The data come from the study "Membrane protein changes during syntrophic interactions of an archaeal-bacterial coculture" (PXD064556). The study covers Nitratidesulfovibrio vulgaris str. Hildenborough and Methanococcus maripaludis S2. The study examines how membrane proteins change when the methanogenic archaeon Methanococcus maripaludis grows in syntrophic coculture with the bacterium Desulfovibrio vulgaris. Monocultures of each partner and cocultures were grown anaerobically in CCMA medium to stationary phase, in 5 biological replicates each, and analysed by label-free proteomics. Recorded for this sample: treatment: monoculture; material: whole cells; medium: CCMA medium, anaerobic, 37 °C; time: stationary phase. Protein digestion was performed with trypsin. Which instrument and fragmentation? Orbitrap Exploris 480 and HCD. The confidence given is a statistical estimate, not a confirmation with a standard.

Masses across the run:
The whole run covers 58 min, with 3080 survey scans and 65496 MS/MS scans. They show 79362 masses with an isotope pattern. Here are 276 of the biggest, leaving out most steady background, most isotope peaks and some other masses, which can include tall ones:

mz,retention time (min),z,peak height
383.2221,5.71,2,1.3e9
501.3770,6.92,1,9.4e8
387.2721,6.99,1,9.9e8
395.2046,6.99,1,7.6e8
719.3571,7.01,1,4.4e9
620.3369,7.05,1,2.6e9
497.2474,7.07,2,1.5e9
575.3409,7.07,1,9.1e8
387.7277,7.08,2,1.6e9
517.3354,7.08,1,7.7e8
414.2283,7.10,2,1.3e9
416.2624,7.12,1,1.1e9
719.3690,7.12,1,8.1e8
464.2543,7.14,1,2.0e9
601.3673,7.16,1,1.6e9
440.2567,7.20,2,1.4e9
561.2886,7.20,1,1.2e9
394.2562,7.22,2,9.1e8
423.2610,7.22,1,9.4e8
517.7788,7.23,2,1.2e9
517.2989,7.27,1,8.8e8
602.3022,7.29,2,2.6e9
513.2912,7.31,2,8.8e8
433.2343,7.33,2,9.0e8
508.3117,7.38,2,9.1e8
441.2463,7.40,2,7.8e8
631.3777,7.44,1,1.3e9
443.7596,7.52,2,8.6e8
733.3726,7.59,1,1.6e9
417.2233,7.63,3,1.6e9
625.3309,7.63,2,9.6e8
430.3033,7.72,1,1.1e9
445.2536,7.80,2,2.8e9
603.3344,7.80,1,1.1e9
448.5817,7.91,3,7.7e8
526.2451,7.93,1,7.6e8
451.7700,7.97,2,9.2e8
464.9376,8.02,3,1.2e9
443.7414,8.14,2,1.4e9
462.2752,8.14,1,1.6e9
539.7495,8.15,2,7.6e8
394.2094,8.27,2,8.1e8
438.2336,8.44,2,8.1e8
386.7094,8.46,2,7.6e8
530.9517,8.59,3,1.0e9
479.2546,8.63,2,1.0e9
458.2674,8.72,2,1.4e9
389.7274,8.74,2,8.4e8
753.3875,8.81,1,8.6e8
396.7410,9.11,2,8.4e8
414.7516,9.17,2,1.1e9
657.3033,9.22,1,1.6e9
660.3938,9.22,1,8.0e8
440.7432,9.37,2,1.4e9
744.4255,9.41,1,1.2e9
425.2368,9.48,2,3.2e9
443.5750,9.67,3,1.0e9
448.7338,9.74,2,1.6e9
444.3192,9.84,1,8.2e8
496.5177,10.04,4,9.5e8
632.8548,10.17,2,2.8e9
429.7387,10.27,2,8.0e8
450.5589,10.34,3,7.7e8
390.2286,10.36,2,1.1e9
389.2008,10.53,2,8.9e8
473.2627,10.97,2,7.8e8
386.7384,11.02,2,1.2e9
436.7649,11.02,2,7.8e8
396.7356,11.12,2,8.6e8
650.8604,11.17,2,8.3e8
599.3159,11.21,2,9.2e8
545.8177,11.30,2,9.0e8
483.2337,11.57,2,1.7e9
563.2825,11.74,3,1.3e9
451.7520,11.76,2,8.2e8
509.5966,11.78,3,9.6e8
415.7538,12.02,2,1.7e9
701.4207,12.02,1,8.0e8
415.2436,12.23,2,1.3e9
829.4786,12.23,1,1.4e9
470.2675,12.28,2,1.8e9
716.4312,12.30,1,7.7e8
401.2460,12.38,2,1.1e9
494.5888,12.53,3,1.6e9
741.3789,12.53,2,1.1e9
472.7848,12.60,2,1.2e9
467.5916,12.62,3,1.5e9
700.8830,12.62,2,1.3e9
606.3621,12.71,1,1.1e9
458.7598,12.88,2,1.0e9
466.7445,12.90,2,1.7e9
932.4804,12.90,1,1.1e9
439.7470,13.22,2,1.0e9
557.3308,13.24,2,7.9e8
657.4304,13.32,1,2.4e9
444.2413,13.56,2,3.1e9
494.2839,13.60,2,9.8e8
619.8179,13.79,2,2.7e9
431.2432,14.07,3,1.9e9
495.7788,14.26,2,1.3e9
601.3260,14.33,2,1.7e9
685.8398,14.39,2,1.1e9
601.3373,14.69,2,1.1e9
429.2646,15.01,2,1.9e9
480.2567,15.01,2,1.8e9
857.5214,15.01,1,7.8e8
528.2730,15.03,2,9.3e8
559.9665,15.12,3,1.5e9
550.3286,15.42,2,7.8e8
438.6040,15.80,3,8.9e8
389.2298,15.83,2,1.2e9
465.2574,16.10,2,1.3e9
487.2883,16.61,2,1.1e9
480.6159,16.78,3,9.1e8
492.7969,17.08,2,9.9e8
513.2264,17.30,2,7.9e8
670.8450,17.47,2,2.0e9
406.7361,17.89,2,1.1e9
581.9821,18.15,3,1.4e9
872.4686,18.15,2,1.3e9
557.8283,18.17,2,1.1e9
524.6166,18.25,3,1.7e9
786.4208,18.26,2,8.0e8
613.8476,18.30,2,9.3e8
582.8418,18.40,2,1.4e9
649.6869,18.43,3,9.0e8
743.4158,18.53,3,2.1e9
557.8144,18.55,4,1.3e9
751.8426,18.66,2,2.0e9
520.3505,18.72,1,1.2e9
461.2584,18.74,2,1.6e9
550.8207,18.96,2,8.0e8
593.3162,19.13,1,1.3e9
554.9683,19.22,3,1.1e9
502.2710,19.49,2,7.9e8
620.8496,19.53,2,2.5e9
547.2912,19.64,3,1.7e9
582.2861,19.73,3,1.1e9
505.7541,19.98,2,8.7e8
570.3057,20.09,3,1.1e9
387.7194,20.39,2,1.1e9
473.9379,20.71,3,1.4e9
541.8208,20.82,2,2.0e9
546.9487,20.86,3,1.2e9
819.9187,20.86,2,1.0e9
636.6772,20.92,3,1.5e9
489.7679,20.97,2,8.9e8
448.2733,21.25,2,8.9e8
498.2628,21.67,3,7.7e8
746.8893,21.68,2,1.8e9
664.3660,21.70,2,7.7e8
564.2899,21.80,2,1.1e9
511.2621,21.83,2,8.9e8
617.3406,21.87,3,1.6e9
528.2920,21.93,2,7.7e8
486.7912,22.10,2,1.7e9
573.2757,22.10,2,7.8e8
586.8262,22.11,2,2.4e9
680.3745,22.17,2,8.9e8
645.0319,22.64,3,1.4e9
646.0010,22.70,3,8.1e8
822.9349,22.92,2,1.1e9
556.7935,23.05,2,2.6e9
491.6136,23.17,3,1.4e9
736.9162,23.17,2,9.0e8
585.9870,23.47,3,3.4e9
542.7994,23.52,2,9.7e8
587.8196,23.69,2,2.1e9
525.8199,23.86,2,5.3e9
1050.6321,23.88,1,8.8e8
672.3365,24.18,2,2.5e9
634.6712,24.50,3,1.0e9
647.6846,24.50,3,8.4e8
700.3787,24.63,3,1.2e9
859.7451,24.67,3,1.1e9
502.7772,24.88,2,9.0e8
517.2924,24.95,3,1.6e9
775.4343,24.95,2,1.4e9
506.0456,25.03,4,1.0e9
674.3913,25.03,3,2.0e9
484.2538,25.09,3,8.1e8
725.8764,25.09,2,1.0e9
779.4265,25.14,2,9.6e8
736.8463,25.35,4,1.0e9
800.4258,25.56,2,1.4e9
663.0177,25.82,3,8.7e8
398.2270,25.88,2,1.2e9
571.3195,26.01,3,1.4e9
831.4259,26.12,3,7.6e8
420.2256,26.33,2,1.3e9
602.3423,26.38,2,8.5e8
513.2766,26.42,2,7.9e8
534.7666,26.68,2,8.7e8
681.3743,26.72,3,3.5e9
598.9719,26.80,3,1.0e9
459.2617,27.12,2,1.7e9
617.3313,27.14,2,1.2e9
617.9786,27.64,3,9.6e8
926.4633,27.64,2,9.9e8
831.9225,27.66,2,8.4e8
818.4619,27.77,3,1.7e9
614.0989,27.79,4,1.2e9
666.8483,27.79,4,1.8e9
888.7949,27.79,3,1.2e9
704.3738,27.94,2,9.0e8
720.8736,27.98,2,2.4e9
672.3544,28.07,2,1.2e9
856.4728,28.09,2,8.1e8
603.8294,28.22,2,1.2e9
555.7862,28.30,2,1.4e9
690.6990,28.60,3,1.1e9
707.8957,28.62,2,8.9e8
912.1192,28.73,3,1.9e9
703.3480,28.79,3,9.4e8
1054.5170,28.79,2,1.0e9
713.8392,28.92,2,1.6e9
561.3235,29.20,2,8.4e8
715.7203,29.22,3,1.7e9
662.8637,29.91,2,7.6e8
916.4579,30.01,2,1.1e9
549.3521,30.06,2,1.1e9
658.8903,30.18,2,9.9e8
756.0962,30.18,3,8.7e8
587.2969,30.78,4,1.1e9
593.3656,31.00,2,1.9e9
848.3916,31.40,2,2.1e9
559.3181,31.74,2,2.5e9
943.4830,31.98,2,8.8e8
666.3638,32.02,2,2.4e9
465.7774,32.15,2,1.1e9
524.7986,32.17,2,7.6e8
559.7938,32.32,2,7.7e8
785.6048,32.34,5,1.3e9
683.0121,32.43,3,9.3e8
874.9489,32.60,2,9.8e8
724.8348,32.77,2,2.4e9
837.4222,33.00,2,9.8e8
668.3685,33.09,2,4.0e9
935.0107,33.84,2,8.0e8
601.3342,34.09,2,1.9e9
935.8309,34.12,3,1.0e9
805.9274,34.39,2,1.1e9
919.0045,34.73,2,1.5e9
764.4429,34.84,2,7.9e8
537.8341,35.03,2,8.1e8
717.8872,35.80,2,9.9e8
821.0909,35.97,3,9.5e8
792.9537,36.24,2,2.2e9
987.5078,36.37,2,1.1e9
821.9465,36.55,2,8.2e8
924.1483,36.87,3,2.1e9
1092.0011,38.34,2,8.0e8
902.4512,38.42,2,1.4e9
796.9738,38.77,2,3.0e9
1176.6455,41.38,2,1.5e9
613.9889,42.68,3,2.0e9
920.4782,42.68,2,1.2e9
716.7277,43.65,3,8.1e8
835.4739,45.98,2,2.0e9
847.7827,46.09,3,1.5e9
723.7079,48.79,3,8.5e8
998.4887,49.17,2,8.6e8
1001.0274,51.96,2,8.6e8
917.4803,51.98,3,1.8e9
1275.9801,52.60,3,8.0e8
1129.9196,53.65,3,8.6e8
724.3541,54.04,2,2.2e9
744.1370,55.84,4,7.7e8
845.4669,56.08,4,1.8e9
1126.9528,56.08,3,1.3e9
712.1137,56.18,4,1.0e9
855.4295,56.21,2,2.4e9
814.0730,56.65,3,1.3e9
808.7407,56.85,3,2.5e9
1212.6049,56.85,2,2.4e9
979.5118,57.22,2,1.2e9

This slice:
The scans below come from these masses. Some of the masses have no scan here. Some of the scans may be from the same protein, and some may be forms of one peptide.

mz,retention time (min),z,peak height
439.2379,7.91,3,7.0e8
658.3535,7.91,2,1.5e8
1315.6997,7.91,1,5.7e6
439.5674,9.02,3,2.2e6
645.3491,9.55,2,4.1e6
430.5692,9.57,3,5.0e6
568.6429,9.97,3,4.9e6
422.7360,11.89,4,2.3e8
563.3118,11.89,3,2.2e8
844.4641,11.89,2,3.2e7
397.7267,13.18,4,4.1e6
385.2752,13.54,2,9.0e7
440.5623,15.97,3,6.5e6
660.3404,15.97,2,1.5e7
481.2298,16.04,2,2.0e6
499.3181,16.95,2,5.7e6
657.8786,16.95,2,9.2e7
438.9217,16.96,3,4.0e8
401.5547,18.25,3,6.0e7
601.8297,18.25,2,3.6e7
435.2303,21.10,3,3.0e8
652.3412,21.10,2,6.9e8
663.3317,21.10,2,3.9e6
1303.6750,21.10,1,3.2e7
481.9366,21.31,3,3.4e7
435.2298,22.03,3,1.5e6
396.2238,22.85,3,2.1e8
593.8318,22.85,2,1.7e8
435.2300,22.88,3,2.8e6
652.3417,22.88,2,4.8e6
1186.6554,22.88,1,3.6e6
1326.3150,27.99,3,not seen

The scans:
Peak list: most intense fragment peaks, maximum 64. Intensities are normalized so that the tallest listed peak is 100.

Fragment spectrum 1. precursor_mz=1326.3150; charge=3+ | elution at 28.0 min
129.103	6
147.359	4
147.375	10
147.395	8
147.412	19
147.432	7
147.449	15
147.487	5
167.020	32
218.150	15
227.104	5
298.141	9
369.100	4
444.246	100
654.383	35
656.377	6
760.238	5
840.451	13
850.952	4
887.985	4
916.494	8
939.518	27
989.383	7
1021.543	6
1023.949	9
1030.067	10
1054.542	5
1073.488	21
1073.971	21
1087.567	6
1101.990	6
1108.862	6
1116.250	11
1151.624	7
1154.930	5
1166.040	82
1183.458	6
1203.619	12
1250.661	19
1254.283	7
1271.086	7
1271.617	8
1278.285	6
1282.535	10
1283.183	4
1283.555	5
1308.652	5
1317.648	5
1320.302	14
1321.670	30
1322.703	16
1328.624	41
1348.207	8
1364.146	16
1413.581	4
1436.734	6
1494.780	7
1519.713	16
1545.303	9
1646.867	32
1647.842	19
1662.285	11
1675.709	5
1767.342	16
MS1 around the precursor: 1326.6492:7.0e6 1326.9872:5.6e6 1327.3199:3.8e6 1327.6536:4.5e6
Suggested sequence: none found

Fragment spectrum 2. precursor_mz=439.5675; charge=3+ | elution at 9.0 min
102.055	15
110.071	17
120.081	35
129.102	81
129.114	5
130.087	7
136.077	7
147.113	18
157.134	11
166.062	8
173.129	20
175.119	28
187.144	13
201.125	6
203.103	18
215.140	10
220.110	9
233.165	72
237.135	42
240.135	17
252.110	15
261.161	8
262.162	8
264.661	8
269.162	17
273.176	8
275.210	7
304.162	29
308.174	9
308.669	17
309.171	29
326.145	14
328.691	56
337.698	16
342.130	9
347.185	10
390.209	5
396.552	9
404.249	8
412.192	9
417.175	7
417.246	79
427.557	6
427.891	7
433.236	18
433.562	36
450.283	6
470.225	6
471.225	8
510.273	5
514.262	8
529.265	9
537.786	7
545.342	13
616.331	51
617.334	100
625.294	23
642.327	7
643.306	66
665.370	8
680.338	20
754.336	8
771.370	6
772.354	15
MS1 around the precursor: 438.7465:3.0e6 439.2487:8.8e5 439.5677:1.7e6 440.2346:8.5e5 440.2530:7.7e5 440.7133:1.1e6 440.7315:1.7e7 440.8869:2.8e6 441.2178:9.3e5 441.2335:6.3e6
Suggested sequence: ELREN[+0.9840]EKIER
Reliability: fairly high, 90%
Marked peaks:
417.246 y3
643.306 b5
328.691 y5-H2O²⁺
433.562 precursor-H2O³⁺
304.162 y2
175.119 y1
625.294 b5-H2O
337.698 y5²⁺
102.055 a1
772.354 b6
545.342 y4
215.140 a2
396.552 y9³⁺
529.265 y8-NH3²⁺
754.336 b6-H2O
264.661 y4-NH3²⁺
273.176 y4²⁺
514.262 int(LREN[+0.9840])
537.786 y8²⁺
510.273 b4-H2O
129.114 immonium R

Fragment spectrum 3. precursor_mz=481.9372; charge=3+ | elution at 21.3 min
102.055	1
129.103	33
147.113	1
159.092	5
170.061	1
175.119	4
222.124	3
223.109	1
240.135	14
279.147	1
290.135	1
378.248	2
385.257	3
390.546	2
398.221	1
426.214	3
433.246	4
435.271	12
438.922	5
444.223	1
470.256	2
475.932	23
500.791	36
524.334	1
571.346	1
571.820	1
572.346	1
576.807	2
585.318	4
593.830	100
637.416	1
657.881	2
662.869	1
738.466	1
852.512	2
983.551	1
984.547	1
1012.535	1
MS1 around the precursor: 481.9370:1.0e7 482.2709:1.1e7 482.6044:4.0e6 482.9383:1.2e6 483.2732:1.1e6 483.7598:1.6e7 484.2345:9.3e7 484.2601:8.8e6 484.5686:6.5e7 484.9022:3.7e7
Suggested sequence: EKWMNTIRPLR
Reliability: high, 99%
Marked peaks:
593.830 y9²⁺
500.791 y8²⁺
475.932 precursor-H2O³⁺
240.135 b2-H2O
435.271 y7²⁺
159.092 immonium W
438.922 y10³⁺
585.318 y9-NH3²⁺
175.119 y1
426.214 b3-H2O
385.257 y3
852.512 y7-NH3
378.248 y6²⁺
657.881 y10²⁺
524.334 y4-NH3
102.055 a1
444.223 b3
984.547 y8-NH3 iso1
738.466 y6-NH3
983.551 y8-NH3
637.416 y5-NH3

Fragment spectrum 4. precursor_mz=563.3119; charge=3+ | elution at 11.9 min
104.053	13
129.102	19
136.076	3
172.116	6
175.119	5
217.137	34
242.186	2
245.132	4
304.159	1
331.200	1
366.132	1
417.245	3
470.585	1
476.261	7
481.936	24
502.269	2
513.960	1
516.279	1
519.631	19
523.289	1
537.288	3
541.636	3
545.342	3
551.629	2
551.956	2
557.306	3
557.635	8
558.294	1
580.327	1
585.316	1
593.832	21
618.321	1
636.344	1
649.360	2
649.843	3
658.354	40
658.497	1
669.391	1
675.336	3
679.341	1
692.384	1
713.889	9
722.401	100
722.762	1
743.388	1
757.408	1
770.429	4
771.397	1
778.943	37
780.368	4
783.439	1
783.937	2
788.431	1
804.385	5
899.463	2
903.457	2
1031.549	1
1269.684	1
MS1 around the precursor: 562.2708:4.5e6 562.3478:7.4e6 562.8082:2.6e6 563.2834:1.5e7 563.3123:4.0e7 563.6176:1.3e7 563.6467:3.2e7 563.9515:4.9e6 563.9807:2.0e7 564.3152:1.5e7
Relative to scan 2, this peptide measures about 371.23 Da heavier. Recurring here: scan 2's y1, y2, y3 and y4.
Suggested sequence: MLKELRENEKIER
Reliability: high, 99%
Marked peaks:
722.401 y11²⁺
658.354 y10²⁺
778.943 y12²⁺
217.137 a2
481.936 y11³⁺
593.832 y9²⁺
519.631 y12³⁺
104.053 immonium M
713.889 y11-NH3²⁺
557.635 precursor-NH3³⁺
175.119 y1
245.132 b2
649.843 y10-NH3²⁺
537.288 y8²⁺
417.245 y3
557.306 precursor-H2O³⁺
545.342 y4
502.269 b4
899.463 y7-H2O
242.186 int(LK)
757.408 b12²⁺
304.159 y2
636.344 b10²⁺
585.316 y9-NH3²⁺
771.397 y6-NH3
788.431 y6
Likely co-fragmented peptide: KSDYYKVEGNTVER (3+, m/z 563.28): y5 618.321, y7 804.385, y8 903.457, y9 1031.549

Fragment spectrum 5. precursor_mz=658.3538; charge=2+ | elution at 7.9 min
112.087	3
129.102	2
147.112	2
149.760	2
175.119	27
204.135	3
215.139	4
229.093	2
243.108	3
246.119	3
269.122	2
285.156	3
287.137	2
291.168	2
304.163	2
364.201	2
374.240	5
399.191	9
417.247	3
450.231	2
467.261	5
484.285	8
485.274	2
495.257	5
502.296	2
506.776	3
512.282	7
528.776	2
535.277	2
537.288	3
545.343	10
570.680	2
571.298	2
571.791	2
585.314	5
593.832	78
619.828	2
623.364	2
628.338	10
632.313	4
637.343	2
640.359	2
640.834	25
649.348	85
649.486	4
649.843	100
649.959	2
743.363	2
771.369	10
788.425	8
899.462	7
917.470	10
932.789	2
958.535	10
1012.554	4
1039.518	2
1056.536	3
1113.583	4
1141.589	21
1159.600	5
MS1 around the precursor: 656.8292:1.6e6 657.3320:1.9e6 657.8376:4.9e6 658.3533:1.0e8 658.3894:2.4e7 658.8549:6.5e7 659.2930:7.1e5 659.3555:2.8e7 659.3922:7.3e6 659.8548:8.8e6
Against scan 2, the neutral mass is about 0.99 Da lighter. Shared peaks include scan 2's y1, y2, y3 and y4. Moved by the same mass, divided by the ion's charge: that scan's b6 to 771.369, y8²⁺ to 537.288.
Suggested sequence: ELRENEKIER
Reliability: high, 99%
Marked peaks:
649.843 precursor-NH3²⁺
649.348 precursor-H2O²⁺
593.832 y9²⁺
175.119 y1
1141.589 b9
545.343 y4
917.470 y7
771.369 b6
788.425 y6
899.462 b7
585.314 y9-NH3²⁺
1012.554 b8
215.139 a2
506.776 b8²⁺
417.247 y3
1056.536 y8-NH3
112.087 immonium R-NH3
537.288 y8²⁺
287.137 y2-NH3
485.274 int(NEKI)
571.298 b9²⁺
528.776 y8-NH3²⁺
304.163 y2
450.231 b7²⁺

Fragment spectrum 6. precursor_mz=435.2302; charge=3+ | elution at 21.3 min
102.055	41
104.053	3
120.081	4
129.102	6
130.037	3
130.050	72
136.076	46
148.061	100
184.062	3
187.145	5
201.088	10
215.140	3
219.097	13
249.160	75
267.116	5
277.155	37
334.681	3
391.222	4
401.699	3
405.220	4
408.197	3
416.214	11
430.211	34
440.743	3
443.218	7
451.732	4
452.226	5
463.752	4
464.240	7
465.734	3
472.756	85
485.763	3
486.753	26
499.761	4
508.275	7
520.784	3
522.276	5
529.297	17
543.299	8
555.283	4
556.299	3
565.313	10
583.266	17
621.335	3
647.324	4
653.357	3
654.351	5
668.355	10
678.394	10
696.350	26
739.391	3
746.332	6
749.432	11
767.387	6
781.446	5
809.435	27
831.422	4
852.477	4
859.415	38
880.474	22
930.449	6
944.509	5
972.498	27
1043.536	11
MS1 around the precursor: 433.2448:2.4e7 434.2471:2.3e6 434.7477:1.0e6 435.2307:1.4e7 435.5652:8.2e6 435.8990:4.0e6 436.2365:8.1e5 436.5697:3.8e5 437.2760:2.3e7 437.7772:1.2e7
Suggested sequence: LYMKEHGILAE
Reliability: high, 99%
Marked peaks:
148.061 y1
249.160 a2
130.050 y1-H2O
136.076 immonium Y
102.055 immonium E
859.415 b7
277.155 b2
430.211 b7²⁺
972.498 b8
486.753 b8²⁺
219.097 y2
201.088 y2-H2O
543.299 b9²⁺
452.226 int(KEHG)
944.509 a8
831.422 a7
647.324 b5-H2O
408.197 b3
104.053 immonium M
621.335 y6-H2O
401.699 b6²⁺

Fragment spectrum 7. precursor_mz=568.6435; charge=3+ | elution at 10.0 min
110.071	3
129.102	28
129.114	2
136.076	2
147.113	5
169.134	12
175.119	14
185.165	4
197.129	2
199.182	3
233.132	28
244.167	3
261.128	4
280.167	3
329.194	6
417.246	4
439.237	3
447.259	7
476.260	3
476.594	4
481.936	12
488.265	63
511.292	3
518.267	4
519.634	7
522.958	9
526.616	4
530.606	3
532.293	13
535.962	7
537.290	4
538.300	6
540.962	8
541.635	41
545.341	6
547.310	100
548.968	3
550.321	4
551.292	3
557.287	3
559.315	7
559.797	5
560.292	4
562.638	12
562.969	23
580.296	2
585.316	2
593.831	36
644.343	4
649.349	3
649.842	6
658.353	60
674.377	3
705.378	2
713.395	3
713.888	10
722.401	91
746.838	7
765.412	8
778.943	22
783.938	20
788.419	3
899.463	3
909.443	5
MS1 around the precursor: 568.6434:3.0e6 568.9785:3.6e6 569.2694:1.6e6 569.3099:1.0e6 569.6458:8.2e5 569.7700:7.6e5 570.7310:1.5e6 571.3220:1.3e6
Against scan 4, the neutral mass is about 15.99 Da heavier. The peaks in common include scan 4's y6, y8²⁺, y9²⁺, y10²⁺, y11²⁺, y11³⁺, y12²⁺ and y12³⁺. Moved by the same mass, divided by the ion's charge: scan 4's b2 to 261.128, b4 to 518.267, b10²⁺ to 644.343, b12²⁺ to 765.412.
Suggested sequence: M[+15.9949]LKELRENEKIER
Reliability: high, 99%
Marked peaks:
547.310 precursor-CH4SO³⁺
722.401 y11²⁺
658.353 y10²⁺
593.831 y9²⁺
233.132 a2
562.969 precursor-NH3³⁺
778.943 y12²⁺
175.119 y1
562.638 precursor-H2O³⁺
481.936 y11³⁺
713.888 y11-NH3²⁺
765.412 b12²⁺
519.634 y12³⁺
649.842 y10-NH3²⁺
545.341 y4
537.290 y8²⁺
261.128 b2
417.246 y3
644.343 b10²⁺
518.267 b4
899.463 b7-NH3
439.237 y10³⁺
649.349 y10-H2O²⁺
674.377 y5
788.419 y6
713.395 y11-H2O²⁺
585.316 y9-NH3²⁺
197.129 b2-CH4SO
580.296 b9²⁺
129.114 immonium R

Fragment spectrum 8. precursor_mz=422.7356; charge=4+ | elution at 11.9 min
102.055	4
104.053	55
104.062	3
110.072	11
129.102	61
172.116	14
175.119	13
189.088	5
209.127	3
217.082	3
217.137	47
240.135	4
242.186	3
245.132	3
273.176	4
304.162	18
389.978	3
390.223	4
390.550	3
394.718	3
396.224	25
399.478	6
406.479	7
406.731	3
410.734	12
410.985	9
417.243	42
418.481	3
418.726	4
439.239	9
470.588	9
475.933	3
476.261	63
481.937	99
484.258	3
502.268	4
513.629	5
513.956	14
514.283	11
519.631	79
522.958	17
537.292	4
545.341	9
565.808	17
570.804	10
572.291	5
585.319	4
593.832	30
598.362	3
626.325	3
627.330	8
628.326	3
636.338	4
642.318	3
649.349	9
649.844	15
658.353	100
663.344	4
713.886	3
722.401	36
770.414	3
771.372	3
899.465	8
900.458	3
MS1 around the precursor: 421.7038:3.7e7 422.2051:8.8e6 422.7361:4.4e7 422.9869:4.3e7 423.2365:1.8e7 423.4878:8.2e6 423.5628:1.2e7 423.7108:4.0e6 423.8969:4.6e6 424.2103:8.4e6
The same neutral mass as scan 4, in a different charge state and at about the same time. Recurring here: that scan's y3, y4, y8²⁺, y9²⁺, y10²⁺, y11²⁺, y11³⁺ and y12³⁺.
Suggested sequence: MLKELRENEKIER
Reliability: high, 99%
Marked peaks:
658.353 y10²⁺
481.937 y11³⁺
519.631 y12³⁺
104.053 immonium M
217.137 a2
417.243 y3
722.401 y11²⁺
593.832 y9²⁺
396.224 y9³⁺
304.162 y2
649.844 y10-NH3²⁺
175.119 y1
545.341 y4
439.239 y10³⁺
649.349 y10-H2O²⁺
899.465 y7-H2O
572.291 b9²⁺
502.268 b4
585.319 y9-NH3²⁺
273.176 y4²⁺
636.338 b10²⁺
102.055 immonium E
537.292 y8²⁺
209.127 y3²⁺
245.132 b2
713.886 y11-NH3²⁺
770.414 y6-H2O
242.186 int(LK)
394.718 y6²⁺
389.978 y12⁴⁺
418.481 precursor-NH3⁴⁺
484.258 b4-H2O

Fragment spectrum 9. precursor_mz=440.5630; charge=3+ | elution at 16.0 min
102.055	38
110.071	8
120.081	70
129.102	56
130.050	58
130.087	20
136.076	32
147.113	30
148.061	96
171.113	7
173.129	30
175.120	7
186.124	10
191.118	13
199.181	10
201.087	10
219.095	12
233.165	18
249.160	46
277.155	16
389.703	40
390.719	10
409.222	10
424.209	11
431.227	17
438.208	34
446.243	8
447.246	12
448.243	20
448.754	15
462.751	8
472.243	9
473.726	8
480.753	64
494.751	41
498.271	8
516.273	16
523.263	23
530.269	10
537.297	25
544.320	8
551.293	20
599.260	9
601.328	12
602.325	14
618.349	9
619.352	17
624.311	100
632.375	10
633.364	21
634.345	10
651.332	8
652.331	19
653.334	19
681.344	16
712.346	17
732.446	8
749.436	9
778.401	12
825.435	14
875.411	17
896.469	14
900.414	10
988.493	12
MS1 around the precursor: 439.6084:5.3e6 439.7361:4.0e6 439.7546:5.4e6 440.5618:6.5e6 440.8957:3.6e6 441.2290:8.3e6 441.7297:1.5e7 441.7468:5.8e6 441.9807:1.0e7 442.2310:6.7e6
Compared with scan 6, the neutral mass is about 16.00 Da heavier. Recurring here: that scan's b2, y1 and y2. Moved by the same mass, divided by the ion's charge: scan 6's b7 to 875.411, b7²⁺ to 438.208, b8 to 988.493, b8²⁺ to 494.751, b9²⁺ to 551.293.
Suggested sequence: LYM[+15.9949]KEHGILAE
Reliability: high, 99%
Marked peaks:
148.061 y1
130.050 y1-H2O
249.160 a2
494.751 b8²⁺
102.055 immonium E
438.208 b7²⁺
136.076 immonium Y
551.293 b9²⁺
875.411 b7
277.155 b2
219.095 y2
988.493 b8
201.087 y2-H2O
110.071 immonium H

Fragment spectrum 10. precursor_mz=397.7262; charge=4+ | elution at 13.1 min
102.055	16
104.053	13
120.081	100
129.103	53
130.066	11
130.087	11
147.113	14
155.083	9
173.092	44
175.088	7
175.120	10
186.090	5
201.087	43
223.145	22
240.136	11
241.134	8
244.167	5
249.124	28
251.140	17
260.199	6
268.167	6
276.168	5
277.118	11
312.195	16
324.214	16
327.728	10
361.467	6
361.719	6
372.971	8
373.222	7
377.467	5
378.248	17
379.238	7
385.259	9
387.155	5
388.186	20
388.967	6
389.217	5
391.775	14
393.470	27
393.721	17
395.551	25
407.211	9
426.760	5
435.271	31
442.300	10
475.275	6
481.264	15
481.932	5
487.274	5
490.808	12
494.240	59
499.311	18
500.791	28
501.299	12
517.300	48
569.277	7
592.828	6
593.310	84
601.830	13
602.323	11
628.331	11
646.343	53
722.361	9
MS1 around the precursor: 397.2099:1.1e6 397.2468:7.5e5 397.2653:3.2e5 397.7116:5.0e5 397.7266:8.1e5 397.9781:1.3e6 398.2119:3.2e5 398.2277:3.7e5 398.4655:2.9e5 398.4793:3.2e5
Against scan 3, this peptide measures about 144.09 Da heavier. The peaks in common include scan 3's y1, y3, y6²⁺ and y7²⁺.
Suggested sequence: KEKWM[+15.9949]NTIRPLR
Reliability: fairly high, 90%
Marked peaks:
593.310 b9-H2O²⁺
435.271 y7²⁺
393.470 precursor-NH3⁴⁺
393.721 precursor-NH3⁴⁺ iso1
378.248 y6²⁺
102.055 immonium E
104.053 immonium M
601.830 y9²⁺
240.136 b2-H2O
602.323 b9²⁺
175.120 y1
327.728 y5²⁺
385.259 y3
592.828 y9-H2O²⁺
426.760 y7-NH3²⁺
487.274 y11³⁺

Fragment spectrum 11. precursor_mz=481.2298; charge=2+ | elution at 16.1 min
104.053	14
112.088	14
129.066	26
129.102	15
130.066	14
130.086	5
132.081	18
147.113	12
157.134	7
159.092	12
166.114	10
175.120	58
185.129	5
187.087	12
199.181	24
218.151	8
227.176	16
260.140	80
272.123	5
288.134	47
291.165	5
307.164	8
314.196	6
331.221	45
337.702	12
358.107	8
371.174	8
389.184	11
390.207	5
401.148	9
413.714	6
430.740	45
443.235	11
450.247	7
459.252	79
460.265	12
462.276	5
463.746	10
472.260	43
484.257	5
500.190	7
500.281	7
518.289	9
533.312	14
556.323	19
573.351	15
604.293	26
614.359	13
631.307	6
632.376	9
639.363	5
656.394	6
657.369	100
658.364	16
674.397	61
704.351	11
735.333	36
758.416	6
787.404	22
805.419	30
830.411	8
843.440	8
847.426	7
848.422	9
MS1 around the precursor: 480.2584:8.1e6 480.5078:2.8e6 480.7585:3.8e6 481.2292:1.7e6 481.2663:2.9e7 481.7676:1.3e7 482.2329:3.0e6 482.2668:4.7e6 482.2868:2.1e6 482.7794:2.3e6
Suggested sequence: no peptide assigned
Some peaks fit a peptide that may have been co-isolated: TWTLERR (2+, m/z 481.27): y1 175.120, b2 288.134, y2 331.221, b3 389.184, y3 460.265, y4 573.351, b5 631.307, y5 674.397, b6 787.404

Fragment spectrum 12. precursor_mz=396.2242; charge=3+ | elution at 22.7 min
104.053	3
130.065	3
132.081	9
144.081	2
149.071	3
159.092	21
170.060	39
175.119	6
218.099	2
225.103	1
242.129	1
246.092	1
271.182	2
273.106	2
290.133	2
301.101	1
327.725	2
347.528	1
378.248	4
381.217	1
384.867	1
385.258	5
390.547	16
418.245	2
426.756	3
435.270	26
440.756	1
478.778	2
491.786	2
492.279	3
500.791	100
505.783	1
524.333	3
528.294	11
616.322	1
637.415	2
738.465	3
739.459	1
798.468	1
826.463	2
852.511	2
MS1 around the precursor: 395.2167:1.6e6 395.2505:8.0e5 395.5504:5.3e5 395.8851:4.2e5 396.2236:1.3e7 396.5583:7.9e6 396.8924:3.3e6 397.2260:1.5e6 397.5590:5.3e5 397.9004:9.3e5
Against scan 3, the neutral mass is about 257.14 Da lighter. Shared peaks include that scan's y1, y3, y6²⁺, y7²⁺ and y8²⁺.
Suggested sequence: WMNTIRPLR
Reliability: high, 99%
Marked peaks:
500.791 y8²⁺
435.270 y7²⁺
159.092 immonium W
390.547 precursor-NH3³⁺
175.119 y1
385.258 y3
378.248 y6²⁺
524.333 y4-NH3
492.279 y8-NH3²⁺
738.465 y6-NH3
104.053 immonium M
426.756 y7-NH3²⁺
637.415 y5-NH3
852.511 y7-NH3
290.133 a2
491.786 y8-H2O²⁺
327.725 y5²⁺
271.182 y4²⁺
246.092 int(MN)

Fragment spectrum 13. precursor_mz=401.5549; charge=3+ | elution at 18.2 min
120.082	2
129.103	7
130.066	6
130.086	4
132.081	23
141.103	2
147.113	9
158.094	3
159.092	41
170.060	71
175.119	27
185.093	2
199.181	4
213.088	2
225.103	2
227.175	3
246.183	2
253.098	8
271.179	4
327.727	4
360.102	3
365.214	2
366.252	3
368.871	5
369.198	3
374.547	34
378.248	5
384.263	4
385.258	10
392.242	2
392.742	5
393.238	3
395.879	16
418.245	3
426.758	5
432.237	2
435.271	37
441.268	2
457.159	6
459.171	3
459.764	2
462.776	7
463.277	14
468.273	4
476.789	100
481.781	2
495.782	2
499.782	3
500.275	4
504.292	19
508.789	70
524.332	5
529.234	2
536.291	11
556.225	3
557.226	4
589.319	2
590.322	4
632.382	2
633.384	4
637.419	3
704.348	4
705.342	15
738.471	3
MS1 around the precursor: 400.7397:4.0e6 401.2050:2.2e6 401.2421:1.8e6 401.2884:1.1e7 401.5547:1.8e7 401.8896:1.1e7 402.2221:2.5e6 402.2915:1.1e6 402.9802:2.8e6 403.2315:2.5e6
Relative to scan 12, the neutral mass is about 15.99 Da heavier. Recurring here: that scan's y1, y3, y4²⁺, y5²⁺, y6²⁺ and y7²⁺. Shifted by that mass, divided by the ion's charge: that scan's y8²⁺ to 508.789.
Suggested sequence: WM[+15.9949]NTIRPLR
Reliability: high, 99%
Marked peaks:
476.789 y8-CH4SO²⁺
508.789 y8²⁺
159.092 immonium W
435.271 y7²⁺
175.119 y1
395.879 precursor-NH3³⁺
385.258 y3
378.248 y6²⁺
426.758 y7-NH3²⁺
524.332 y4-NH3
271.179 y4²⁺
327.727 y5²⁺
500.275 y8-NH3²⁺
738.471 y6-NH3
499.782 y8-H2O²⁺
637.419 y5-NH3
158.094 y1-NH3

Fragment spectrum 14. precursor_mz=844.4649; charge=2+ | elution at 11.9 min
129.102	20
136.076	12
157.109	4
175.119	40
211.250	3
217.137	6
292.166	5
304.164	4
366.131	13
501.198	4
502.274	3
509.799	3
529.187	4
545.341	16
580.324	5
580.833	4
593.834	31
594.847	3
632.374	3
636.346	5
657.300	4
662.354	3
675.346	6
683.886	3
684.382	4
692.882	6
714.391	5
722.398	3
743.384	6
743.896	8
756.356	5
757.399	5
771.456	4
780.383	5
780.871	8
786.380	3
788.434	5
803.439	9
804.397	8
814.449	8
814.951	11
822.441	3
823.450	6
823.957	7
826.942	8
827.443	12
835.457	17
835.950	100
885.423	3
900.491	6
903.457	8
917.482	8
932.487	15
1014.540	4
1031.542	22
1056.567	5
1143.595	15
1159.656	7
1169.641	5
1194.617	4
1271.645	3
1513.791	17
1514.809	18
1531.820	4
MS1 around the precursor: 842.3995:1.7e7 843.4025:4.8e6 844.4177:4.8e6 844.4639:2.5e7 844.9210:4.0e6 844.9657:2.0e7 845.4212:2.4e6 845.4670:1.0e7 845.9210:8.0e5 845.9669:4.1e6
Same neutral mass as scan 4, at another charge and at about the same time. Shared peaks include scan 4's b10²⁺, b12²⁺, y1, y2, y4, y6, y9²⁺ and y11²⁺.
Suggested sequence: MLKELRENEKIER
Reliability: high, 99%
Marked peaks:
835.950 precursor-NH3²⁺
175.119 y1
593.834 y9²⁺
835.457 precursor-H2O²⁺
1513.791 b12
545.341 y4
1143.595 b9
917.482 y7
900.491 b7
692.882 b11²⁺
217.137 a2
788.434 y6
636.346 b10²⁺
757.399 b12²⁺
1169.641 y9-NH3
1014.540 b8
304.164 y2
684.382 b11-NH3²⁺
157.109 y1-H2O
771.456 b6
502.274 b4
722.398 y11²⁺
683.886 b11-H2O²⁺

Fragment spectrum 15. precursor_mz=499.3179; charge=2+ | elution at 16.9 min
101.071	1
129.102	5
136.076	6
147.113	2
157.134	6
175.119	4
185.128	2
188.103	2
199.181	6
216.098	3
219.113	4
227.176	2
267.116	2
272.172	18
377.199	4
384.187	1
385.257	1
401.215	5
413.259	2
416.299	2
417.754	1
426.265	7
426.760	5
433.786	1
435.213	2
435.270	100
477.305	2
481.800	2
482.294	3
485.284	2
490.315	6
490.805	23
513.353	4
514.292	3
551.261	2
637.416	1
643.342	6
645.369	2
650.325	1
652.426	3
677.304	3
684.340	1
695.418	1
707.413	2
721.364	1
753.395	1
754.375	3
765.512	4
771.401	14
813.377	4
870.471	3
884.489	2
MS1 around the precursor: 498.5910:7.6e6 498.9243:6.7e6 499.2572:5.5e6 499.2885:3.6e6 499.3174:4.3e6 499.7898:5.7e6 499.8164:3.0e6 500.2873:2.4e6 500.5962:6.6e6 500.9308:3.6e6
Suggested sequence: NTIRPLRK
Reliability: medium, 80%
Marked peaks:
490.805 precursor-NH3²⁺
426.265 b7²⁺
490.315 precursor-H2O²⁺
129.102 y1-H2O
513.353 y4
765.512 y6-NH3
652.426 y5-NH3
216.098 b2
188.103 a2
485.284 b4
416.299 y3
147.113 y1
695.418 b6
433.786 y7-NH3²⁺
417.754 b7-NH3²⁺

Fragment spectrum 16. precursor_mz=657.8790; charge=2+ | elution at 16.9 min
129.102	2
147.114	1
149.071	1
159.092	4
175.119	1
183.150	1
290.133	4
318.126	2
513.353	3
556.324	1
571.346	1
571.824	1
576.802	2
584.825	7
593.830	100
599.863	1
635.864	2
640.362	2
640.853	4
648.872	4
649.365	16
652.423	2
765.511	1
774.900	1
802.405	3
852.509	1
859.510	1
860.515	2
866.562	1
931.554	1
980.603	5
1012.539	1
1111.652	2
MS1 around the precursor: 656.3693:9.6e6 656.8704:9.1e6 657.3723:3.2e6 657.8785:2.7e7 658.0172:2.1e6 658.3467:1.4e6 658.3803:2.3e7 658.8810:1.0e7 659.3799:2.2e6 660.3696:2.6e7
Suggested sequence: WMNTIRPLRK
Reliability: fairly high, 90%
Marked peaks:
649.365 precursor-NH3²⁺
584.825 b9²⁺
980.603 y8-NH3
648.872 precursor-H2O²⁺
159.092 immonium W
290.133 a2
513.353 y4
802.405 b6
129.102 y1-H2O
318.126 b2
1111.652 y9-NH3
652.423 y5-NH3
1012.539 b8
866.562 y7-NH3
765.511 y6-NH3
556.324 y9-NH3²⁺
147.114 y1

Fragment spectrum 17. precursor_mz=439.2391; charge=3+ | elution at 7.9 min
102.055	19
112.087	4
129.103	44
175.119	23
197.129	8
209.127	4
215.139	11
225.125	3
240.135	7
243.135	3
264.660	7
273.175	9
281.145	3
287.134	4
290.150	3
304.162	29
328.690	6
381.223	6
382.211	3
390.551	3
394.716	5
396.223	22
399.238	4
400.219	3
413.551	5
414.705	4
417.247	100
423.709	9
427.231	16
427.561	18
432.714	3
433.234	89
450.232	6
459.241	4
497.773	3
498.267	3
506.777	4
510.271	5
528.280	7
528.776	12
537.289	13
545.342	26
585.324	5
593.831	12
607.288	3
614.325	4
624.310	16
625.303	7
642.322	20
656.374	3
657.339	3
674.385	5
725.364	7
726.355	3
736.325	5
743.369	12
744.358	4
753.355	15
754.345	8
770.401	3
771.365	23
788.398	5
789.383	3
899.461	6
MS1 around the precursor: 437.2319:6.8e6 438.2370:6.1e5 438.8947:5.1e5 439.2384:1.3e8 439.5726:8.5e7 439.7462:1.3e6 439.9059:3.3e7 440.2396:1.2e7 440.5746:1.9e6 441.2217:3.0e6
The same neutral mass as scan 5, at another charge and at about the same time. Shared peaks include scan 5's b7²⁺, b8²⁺, y1, y2, y3, y4, y8²⁺ and y9²⁺.
Suggested sequence: ELRENEKIER
Reliability: high, 99%
Marked peaks:
417.247 y3
433.234 precursor-H2O³⁺
304.162 y2
545.342 y4
771.365 b6
175.119 y1
396.223 y9³⁺
642.322 b5
102.055 a1
624.310 b5-H2O
753.355 b6-H2O
537.289 y8²⁺
593.831 y9²⁺
743.369 a6
528.776 y8-NH3²⁺
215.139 a2
273.175 y4²⁺
754.345 b6-NH3
264.660 y4-NH3²⁺
528.280 b4
328.690 y5-H2O²⁺
899.461 b7
450.232 b7²⁺
381.223 b3-H2O
510.271 b4-H2O
394.716 y6²⁺
674.385 y5
585.324 y9-NH3²⁺
399.238 b3
506.777 b8²⁺
209.127 y3²⁺
112.087 immonium R-NH3
614.325 a5
459.241 y7²⁺
287.134 y2-NH3
498.267 b8-NH3²⁺
243.135 b2
656.374 y5-H2O
225.125 b2-H2O
497.773 b8-H2O²⁺
400.219 y3-NH3
382.211 b3-NH3

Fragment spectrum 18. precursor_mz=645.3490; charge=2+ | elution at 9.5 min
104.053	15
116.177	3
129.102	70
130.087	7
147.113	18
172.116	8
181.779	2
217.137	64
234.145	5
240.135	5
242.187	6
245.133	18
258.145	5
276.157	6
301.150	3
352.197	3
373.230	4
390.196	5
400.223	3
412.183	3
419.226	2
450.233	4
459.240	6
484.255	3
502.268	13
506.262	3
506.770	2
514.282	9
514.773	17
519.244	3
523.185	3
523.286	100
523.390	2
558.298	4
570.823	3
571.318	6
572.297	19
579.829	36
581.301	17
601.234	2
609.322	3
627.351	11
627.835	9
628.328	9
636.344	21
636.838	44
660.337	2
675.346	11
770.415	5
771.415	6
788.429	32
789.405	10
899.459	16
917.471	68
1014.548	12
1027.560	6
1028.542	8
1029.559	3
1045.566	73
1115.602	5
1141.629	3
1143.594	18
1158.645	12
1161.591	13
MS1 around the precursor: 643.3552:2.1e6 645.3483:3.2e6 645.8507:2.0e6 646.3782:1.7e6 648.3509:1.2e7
Compared with scan 8, the neutral mass is about 398.23 Da lighter. The peaks in common include scan 8's b2, b4 and b9²⁺. Shifted by that mass, divided by the ion's charge: scan 8's y4 to 147.113 (y1 here), y10²⁺ to 459.240 (y7²⁺ here), y11²⁺ to 523.286 (y8²⁺ here).
Suggested sequence: MLKELRENEK
Reliability: high, 99%
Marked peaks:
523.286 y8²⁺
1045.566 y8
129.102 y1-H2O
917.471 y7
217.137 a2
636.838 precursor-NH3²⁺
579.829 y9²⁺
788.429 y6
636.344 precursor-H2O²⁺
572.297 b9²⁺
245.133 b2
1143.594 b9
147.113 y1
514.773 y8-NH3²⁺
899.459 y7-H2O
104.053 immonium M
502.268 b4
1158.645 y9
1014.548 b8
675.346 y5
514.282 y8-H2O²⁺
1028.542 y8-NH3
130.087 y1-NH3
459.240 y7²⁺
571.318 y9-NH3²⁺
1027.560 y8-H2O
276.157 y2
242.187 int(LK)
258.145 y2-H2O
770.415 y6-H2O
390.196 y3
450.233 y7-H2O²⁺
373.230 b3
519.244 y4
1141.629 y9-NH3
570.823 y9-H2O²⁺
484.255 b4-H2O

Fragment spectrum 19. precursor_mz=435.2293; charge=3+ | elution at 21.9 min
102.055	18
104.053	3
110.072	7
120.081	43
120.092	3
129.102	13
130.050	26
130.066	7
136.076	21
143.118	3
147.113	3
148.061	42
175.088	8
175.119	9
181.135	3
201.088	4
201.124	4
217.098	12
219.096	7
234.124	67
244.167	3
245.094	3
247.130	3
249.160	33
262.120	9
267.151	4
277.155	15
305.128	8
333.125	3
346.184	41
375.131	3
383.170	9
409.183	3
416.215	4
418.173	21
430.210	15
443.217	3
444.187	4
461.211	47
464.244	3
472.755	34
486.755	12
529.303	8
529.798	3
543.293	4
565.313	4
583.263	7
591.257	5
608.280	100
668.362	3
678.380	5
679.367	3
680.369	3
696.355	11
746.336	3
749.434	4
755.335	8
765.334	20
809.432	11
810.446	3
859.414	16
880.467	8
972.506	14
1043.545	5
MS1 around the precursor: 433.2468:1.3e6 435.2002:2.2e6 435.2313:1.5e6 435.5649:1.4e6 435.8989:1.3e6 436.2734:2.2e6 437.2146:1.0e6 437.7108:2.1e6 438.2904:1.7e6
The same precursor as scan 6. Shared peaks include that scan's b2, b7, b7²⁺, b8, b8²⁺, b9²⁺, y1 and y2.
Suggested sequence: LYMKEHGILAE
Reliability: high, 99%
Marked peaks:
148.061 y1
249.160 a2
130.050 y1-H2O
136.076 immonium Y
102.055 immonium E
859.414 b7
430.210 b7²⁺
277.155 b2
972.506 b8
486.755 b8²⁺
219.096 y2
110.072 immonium H
543.293 b9²⁺
201.088 y2-H2O
104.053 immonium M

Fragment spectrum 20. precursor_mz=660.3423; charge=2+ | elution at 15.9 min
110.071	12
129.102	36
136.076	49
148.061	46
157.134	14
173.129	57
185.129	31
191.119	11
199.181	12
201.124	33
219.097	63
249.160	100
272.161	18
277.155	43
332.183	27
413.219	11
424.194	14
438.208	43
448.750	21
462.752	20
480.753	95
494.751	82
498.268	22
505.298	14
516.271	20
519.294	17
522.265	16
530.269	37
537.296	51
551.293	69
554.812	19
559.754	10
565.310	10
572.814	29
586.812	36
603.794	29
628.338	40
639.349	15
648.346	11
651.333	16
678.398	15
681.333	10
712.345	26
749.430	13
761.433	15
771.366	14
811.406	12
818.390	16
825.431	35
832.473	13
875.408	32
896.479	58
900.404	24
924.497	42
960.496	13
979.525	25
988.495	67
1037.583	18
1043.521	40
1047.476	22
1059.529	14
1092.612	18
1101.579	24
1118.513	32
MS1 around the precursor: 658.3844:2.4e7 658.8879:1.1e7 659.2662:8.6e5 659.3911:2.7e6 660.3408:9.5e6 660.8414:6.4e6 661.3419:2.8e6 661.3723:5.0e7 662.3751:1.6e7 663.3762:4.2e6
Same neutral mass as scan 9, at another charge and at about the same time. Recurring here: scan 9's b2, b7, b7²⁺, b8, b8²⁺, b9²⁺, y1 and y2.
Suggested sequence: LYM[+15.9949]KEHGILAE
Reliability: high, 99%
Marked peaks:
249.160 a2
494.751 b8²⁺
551.293 b9²⁺
988.495 b8
219.097 y2
896.479 y8
136.076 immonium Y
148.061 y1
438.208 b7²⁺
277.155 b2
924.497 b8-CH4SO
628.338 precursor-CH4SO²⁺
1043.521 y9
586.812 b10²⁺
875.408 b7
185.129 int(LA)
603.794 y10²⁺
332.183 y3
979.525 y9-CH4SO
1101.579 b9
448.750 y8²⁺
1037.583 b9-CH4SO
522.265 y9²⁺
818.390 b6
651.333 precursor-H2O²⁺
639.349 y6
424.194 b3
157.134 int(LA-CO)
960.496 a8
110.071 immonium H
681.333 b5
Likely co-fragmented peptide: SIAFEEAEHASK (2+, m/z 659.81): b2 201.124, b3 272.161, y7 771.366, y8 900.404, y9 1047.476, y10 1118.513

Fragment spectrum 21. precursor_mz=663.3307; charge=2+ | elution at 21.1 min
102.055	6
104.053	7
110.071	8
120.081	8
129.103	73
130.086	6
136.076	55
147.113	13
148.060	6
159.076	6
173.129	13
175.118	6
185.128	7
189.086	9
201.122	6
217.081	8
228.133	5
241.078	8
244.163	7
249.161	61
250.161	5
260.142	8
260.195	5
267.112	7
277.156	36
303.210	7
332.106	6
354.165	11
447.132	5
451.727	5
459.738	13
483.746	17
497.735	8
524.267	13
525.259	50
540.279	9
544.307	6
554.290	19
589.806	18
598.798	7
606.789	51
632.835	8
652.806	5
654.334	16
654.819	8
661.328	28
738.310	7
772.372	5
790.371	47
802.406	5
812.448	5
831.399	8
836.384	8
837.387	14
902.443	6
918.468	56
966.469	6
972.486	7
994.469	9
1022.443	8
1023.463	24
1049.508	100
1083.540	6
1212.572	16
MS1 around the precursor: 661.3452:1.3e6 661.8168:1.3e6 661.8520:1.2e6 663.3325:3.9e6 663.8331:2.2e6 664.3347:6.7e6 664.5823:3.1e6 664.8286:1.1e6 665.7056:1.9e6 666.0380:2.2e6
Suggested sequence: no confident match

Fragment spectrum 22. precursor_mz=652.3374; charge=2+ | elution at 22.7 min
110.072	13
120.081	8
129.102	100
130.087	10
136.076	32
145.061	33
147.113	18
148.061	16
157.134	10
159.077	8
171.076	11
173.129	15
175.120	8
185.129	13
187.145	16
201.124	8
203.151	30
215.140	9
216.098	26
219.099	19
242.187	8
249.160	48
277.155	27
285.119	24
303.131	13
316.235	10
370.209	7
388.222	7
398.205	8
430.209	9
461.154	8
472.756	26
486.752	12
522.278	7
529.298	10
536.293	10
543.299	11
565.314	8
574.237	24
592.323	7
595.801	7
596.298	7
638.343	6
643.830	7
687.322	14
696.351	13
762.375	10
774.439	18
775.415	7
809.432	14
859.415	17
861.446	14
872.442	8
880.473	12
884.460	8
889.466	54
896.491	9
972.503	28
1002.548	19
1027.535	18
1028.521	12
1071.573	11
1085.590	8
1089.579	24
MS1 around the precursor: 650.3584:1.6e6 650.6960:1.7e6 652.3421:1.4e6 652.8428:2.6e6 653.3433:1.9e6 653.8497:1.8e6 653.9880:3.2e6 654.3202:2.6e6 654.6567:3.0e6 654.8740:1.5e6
The same neutral mass as scan 19, at another charge. Shared peaks include that scan's b2, b7, b7²⁺, b8, b8²⁺, b9²⁺, y1 and y2.
Suggested sequence: LYMKEHGILAE
Reliability: fairly high, 90%
Marked peaks:
249.160 a2
136.076 immonium Y
972.503 b8
277.155 b2
219.099 y2
1027.535 y9
859.415 b7
148.061 y1
110.072 immonium H
486.752 b8²⁺
543.299 b9²⁺
536.293 b4
430.209 b7²⁺
896.491 y8
1085.590 b9
643.830 precursor-NH3²⁺
596.298 y10²⁺ iso1
595.801 y10²⁺

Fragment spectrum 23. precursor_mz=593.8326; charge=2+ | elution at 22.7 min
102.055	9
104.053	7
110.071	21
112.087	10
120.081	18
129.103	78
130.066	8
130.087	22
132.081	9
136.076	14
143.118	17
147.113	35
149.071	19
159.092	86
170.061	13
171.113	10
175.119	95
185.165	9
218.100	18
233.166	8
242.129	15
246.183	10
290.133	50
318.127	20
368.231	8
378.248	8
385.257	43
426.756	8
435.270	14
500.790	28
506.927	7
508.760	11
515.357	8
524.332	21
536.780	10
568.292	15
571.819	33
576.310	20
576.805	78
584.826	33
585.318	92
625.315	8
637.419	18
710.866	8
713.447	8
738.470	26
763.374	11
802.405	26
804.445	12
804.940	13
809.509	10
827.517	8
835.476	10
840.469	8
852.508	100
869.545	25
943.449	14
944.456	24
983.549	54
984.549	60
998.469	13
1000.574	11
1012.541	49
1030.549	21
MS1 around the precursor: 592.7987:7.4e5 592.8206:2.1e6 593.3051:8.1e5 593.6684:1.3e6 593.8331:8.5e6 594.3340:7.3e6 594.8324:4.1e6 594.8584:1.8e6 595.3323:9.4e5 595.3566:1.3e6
The same neutral mass as scan 12, in a different charge state and at about the same time. Shared peaks include that scan's y1, y3, y6²⁺, y7²⁺ and y8²⁺.
Suggested sequence: WMNTIRPLR
Reliability: high, 99%
Marked peaks:
852.508 y7-NH3
175.119 y1
585.318 precursor-NH3²⁺
159.092 immonium W
984.549 a8
983.549 y8-NH3
290.133 a2
1012.541 b8
385.257 y3
584.826 precursor-H2O²⁺
500.790 y8²⁺
738.470 y6-NH3
802.405 b6
524.332 y4-NH3
318.127 b2
637.419 y5-NH3
435.270 y7²⁺
1000.574 y8
112.087 immonium R-NH3
378.248 y6²⁺
426.756 y7-NH3²⁺
368.231 y3-NH3
104.053 immonium M

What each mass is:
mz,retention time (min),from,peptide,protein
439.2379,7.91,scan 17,ELRENEKIER,rpl19e
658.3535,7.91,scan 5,ELRENEKIER,rpl19e
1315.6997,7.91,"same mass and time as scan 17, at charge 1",ELRENEKIER,rpl19e
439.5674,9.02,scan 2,ELREN[+0.9840]EKIER,rpl19e
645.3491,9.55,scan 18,MLKELRENEK,rpl19e
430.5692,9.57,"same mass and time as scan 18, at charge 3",MLKELRENEK,rpl19e
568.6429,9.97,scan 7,M[+15.9949]LKELRENEKIER,rpl19e
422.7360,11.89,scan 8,MLKELRENEKIER,rpl19e
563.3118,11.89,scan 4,MLKELRENEKIER,rpl19e
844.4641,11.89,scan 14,MLKELRENEKIER,rpl19e
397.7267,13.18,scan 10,KEKWM[+15.9949]NTIRPLR,rpl19e
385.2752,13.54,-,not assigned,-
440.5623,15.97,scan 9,LYM[+15.9949]KEHGILAE,rpl19e
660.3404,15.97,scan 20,LYM[+15.9949]KEHGILAE,rpl19e
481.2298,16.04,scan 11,not assigned,-
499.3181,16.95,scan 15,NTIRPLRK (uncertain),"rpl19e, if the peptide is right"
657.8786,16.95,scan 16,WMNTIRPLRK,rpl19e
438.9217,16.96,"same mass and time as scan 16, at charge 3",WMNTIRPLRK,rpl19e
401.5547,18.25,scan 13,WM[+15.9949]NTIRPLR,rpl19e
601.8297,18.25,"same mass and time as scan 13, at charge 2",WM[+15.9949]NTIRPLR,rpl19e
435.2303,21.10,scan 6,LYMKEHGILAE,rpl19e
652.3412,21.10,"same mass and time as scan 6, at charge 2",LYMKEHGILAE,rpl19e
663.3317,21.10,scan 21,not assigned,-
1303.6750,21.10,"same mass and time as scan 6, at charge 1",LYMKEHGILAE,rpl19e
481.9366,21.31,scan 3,EKWMNTIRPLR,rpl19e
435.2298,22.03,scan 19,LYMKEHGILAE,rpl19e
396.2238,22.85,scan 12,WMNTIRPLR,rpl19e
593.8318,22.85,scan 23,WMNTIRPLR,rpl19e
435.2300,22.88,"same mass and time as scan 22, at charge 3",LYMKEHGILAE,rpl19e
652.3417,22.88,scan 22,LYMKEHGILAE,rpl19e
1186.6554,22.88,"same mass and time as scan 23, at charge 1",WMNTIRPLR,rpl19e
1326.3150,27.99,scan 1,not assigned,-

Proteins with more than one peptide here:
- Scans 2, 3, 4, 5, 6, 7, 8, 9, 10, 12, 13, 14, 16, 17, 18, 19, 20, 22 and 23: 8 peptides of Large ribosomal subunit protein eL19 (rpl19e, Q6LXD5). These scans cover residues 91-116 and 139-149 of its 149 residues. Scan 15 may belong here too.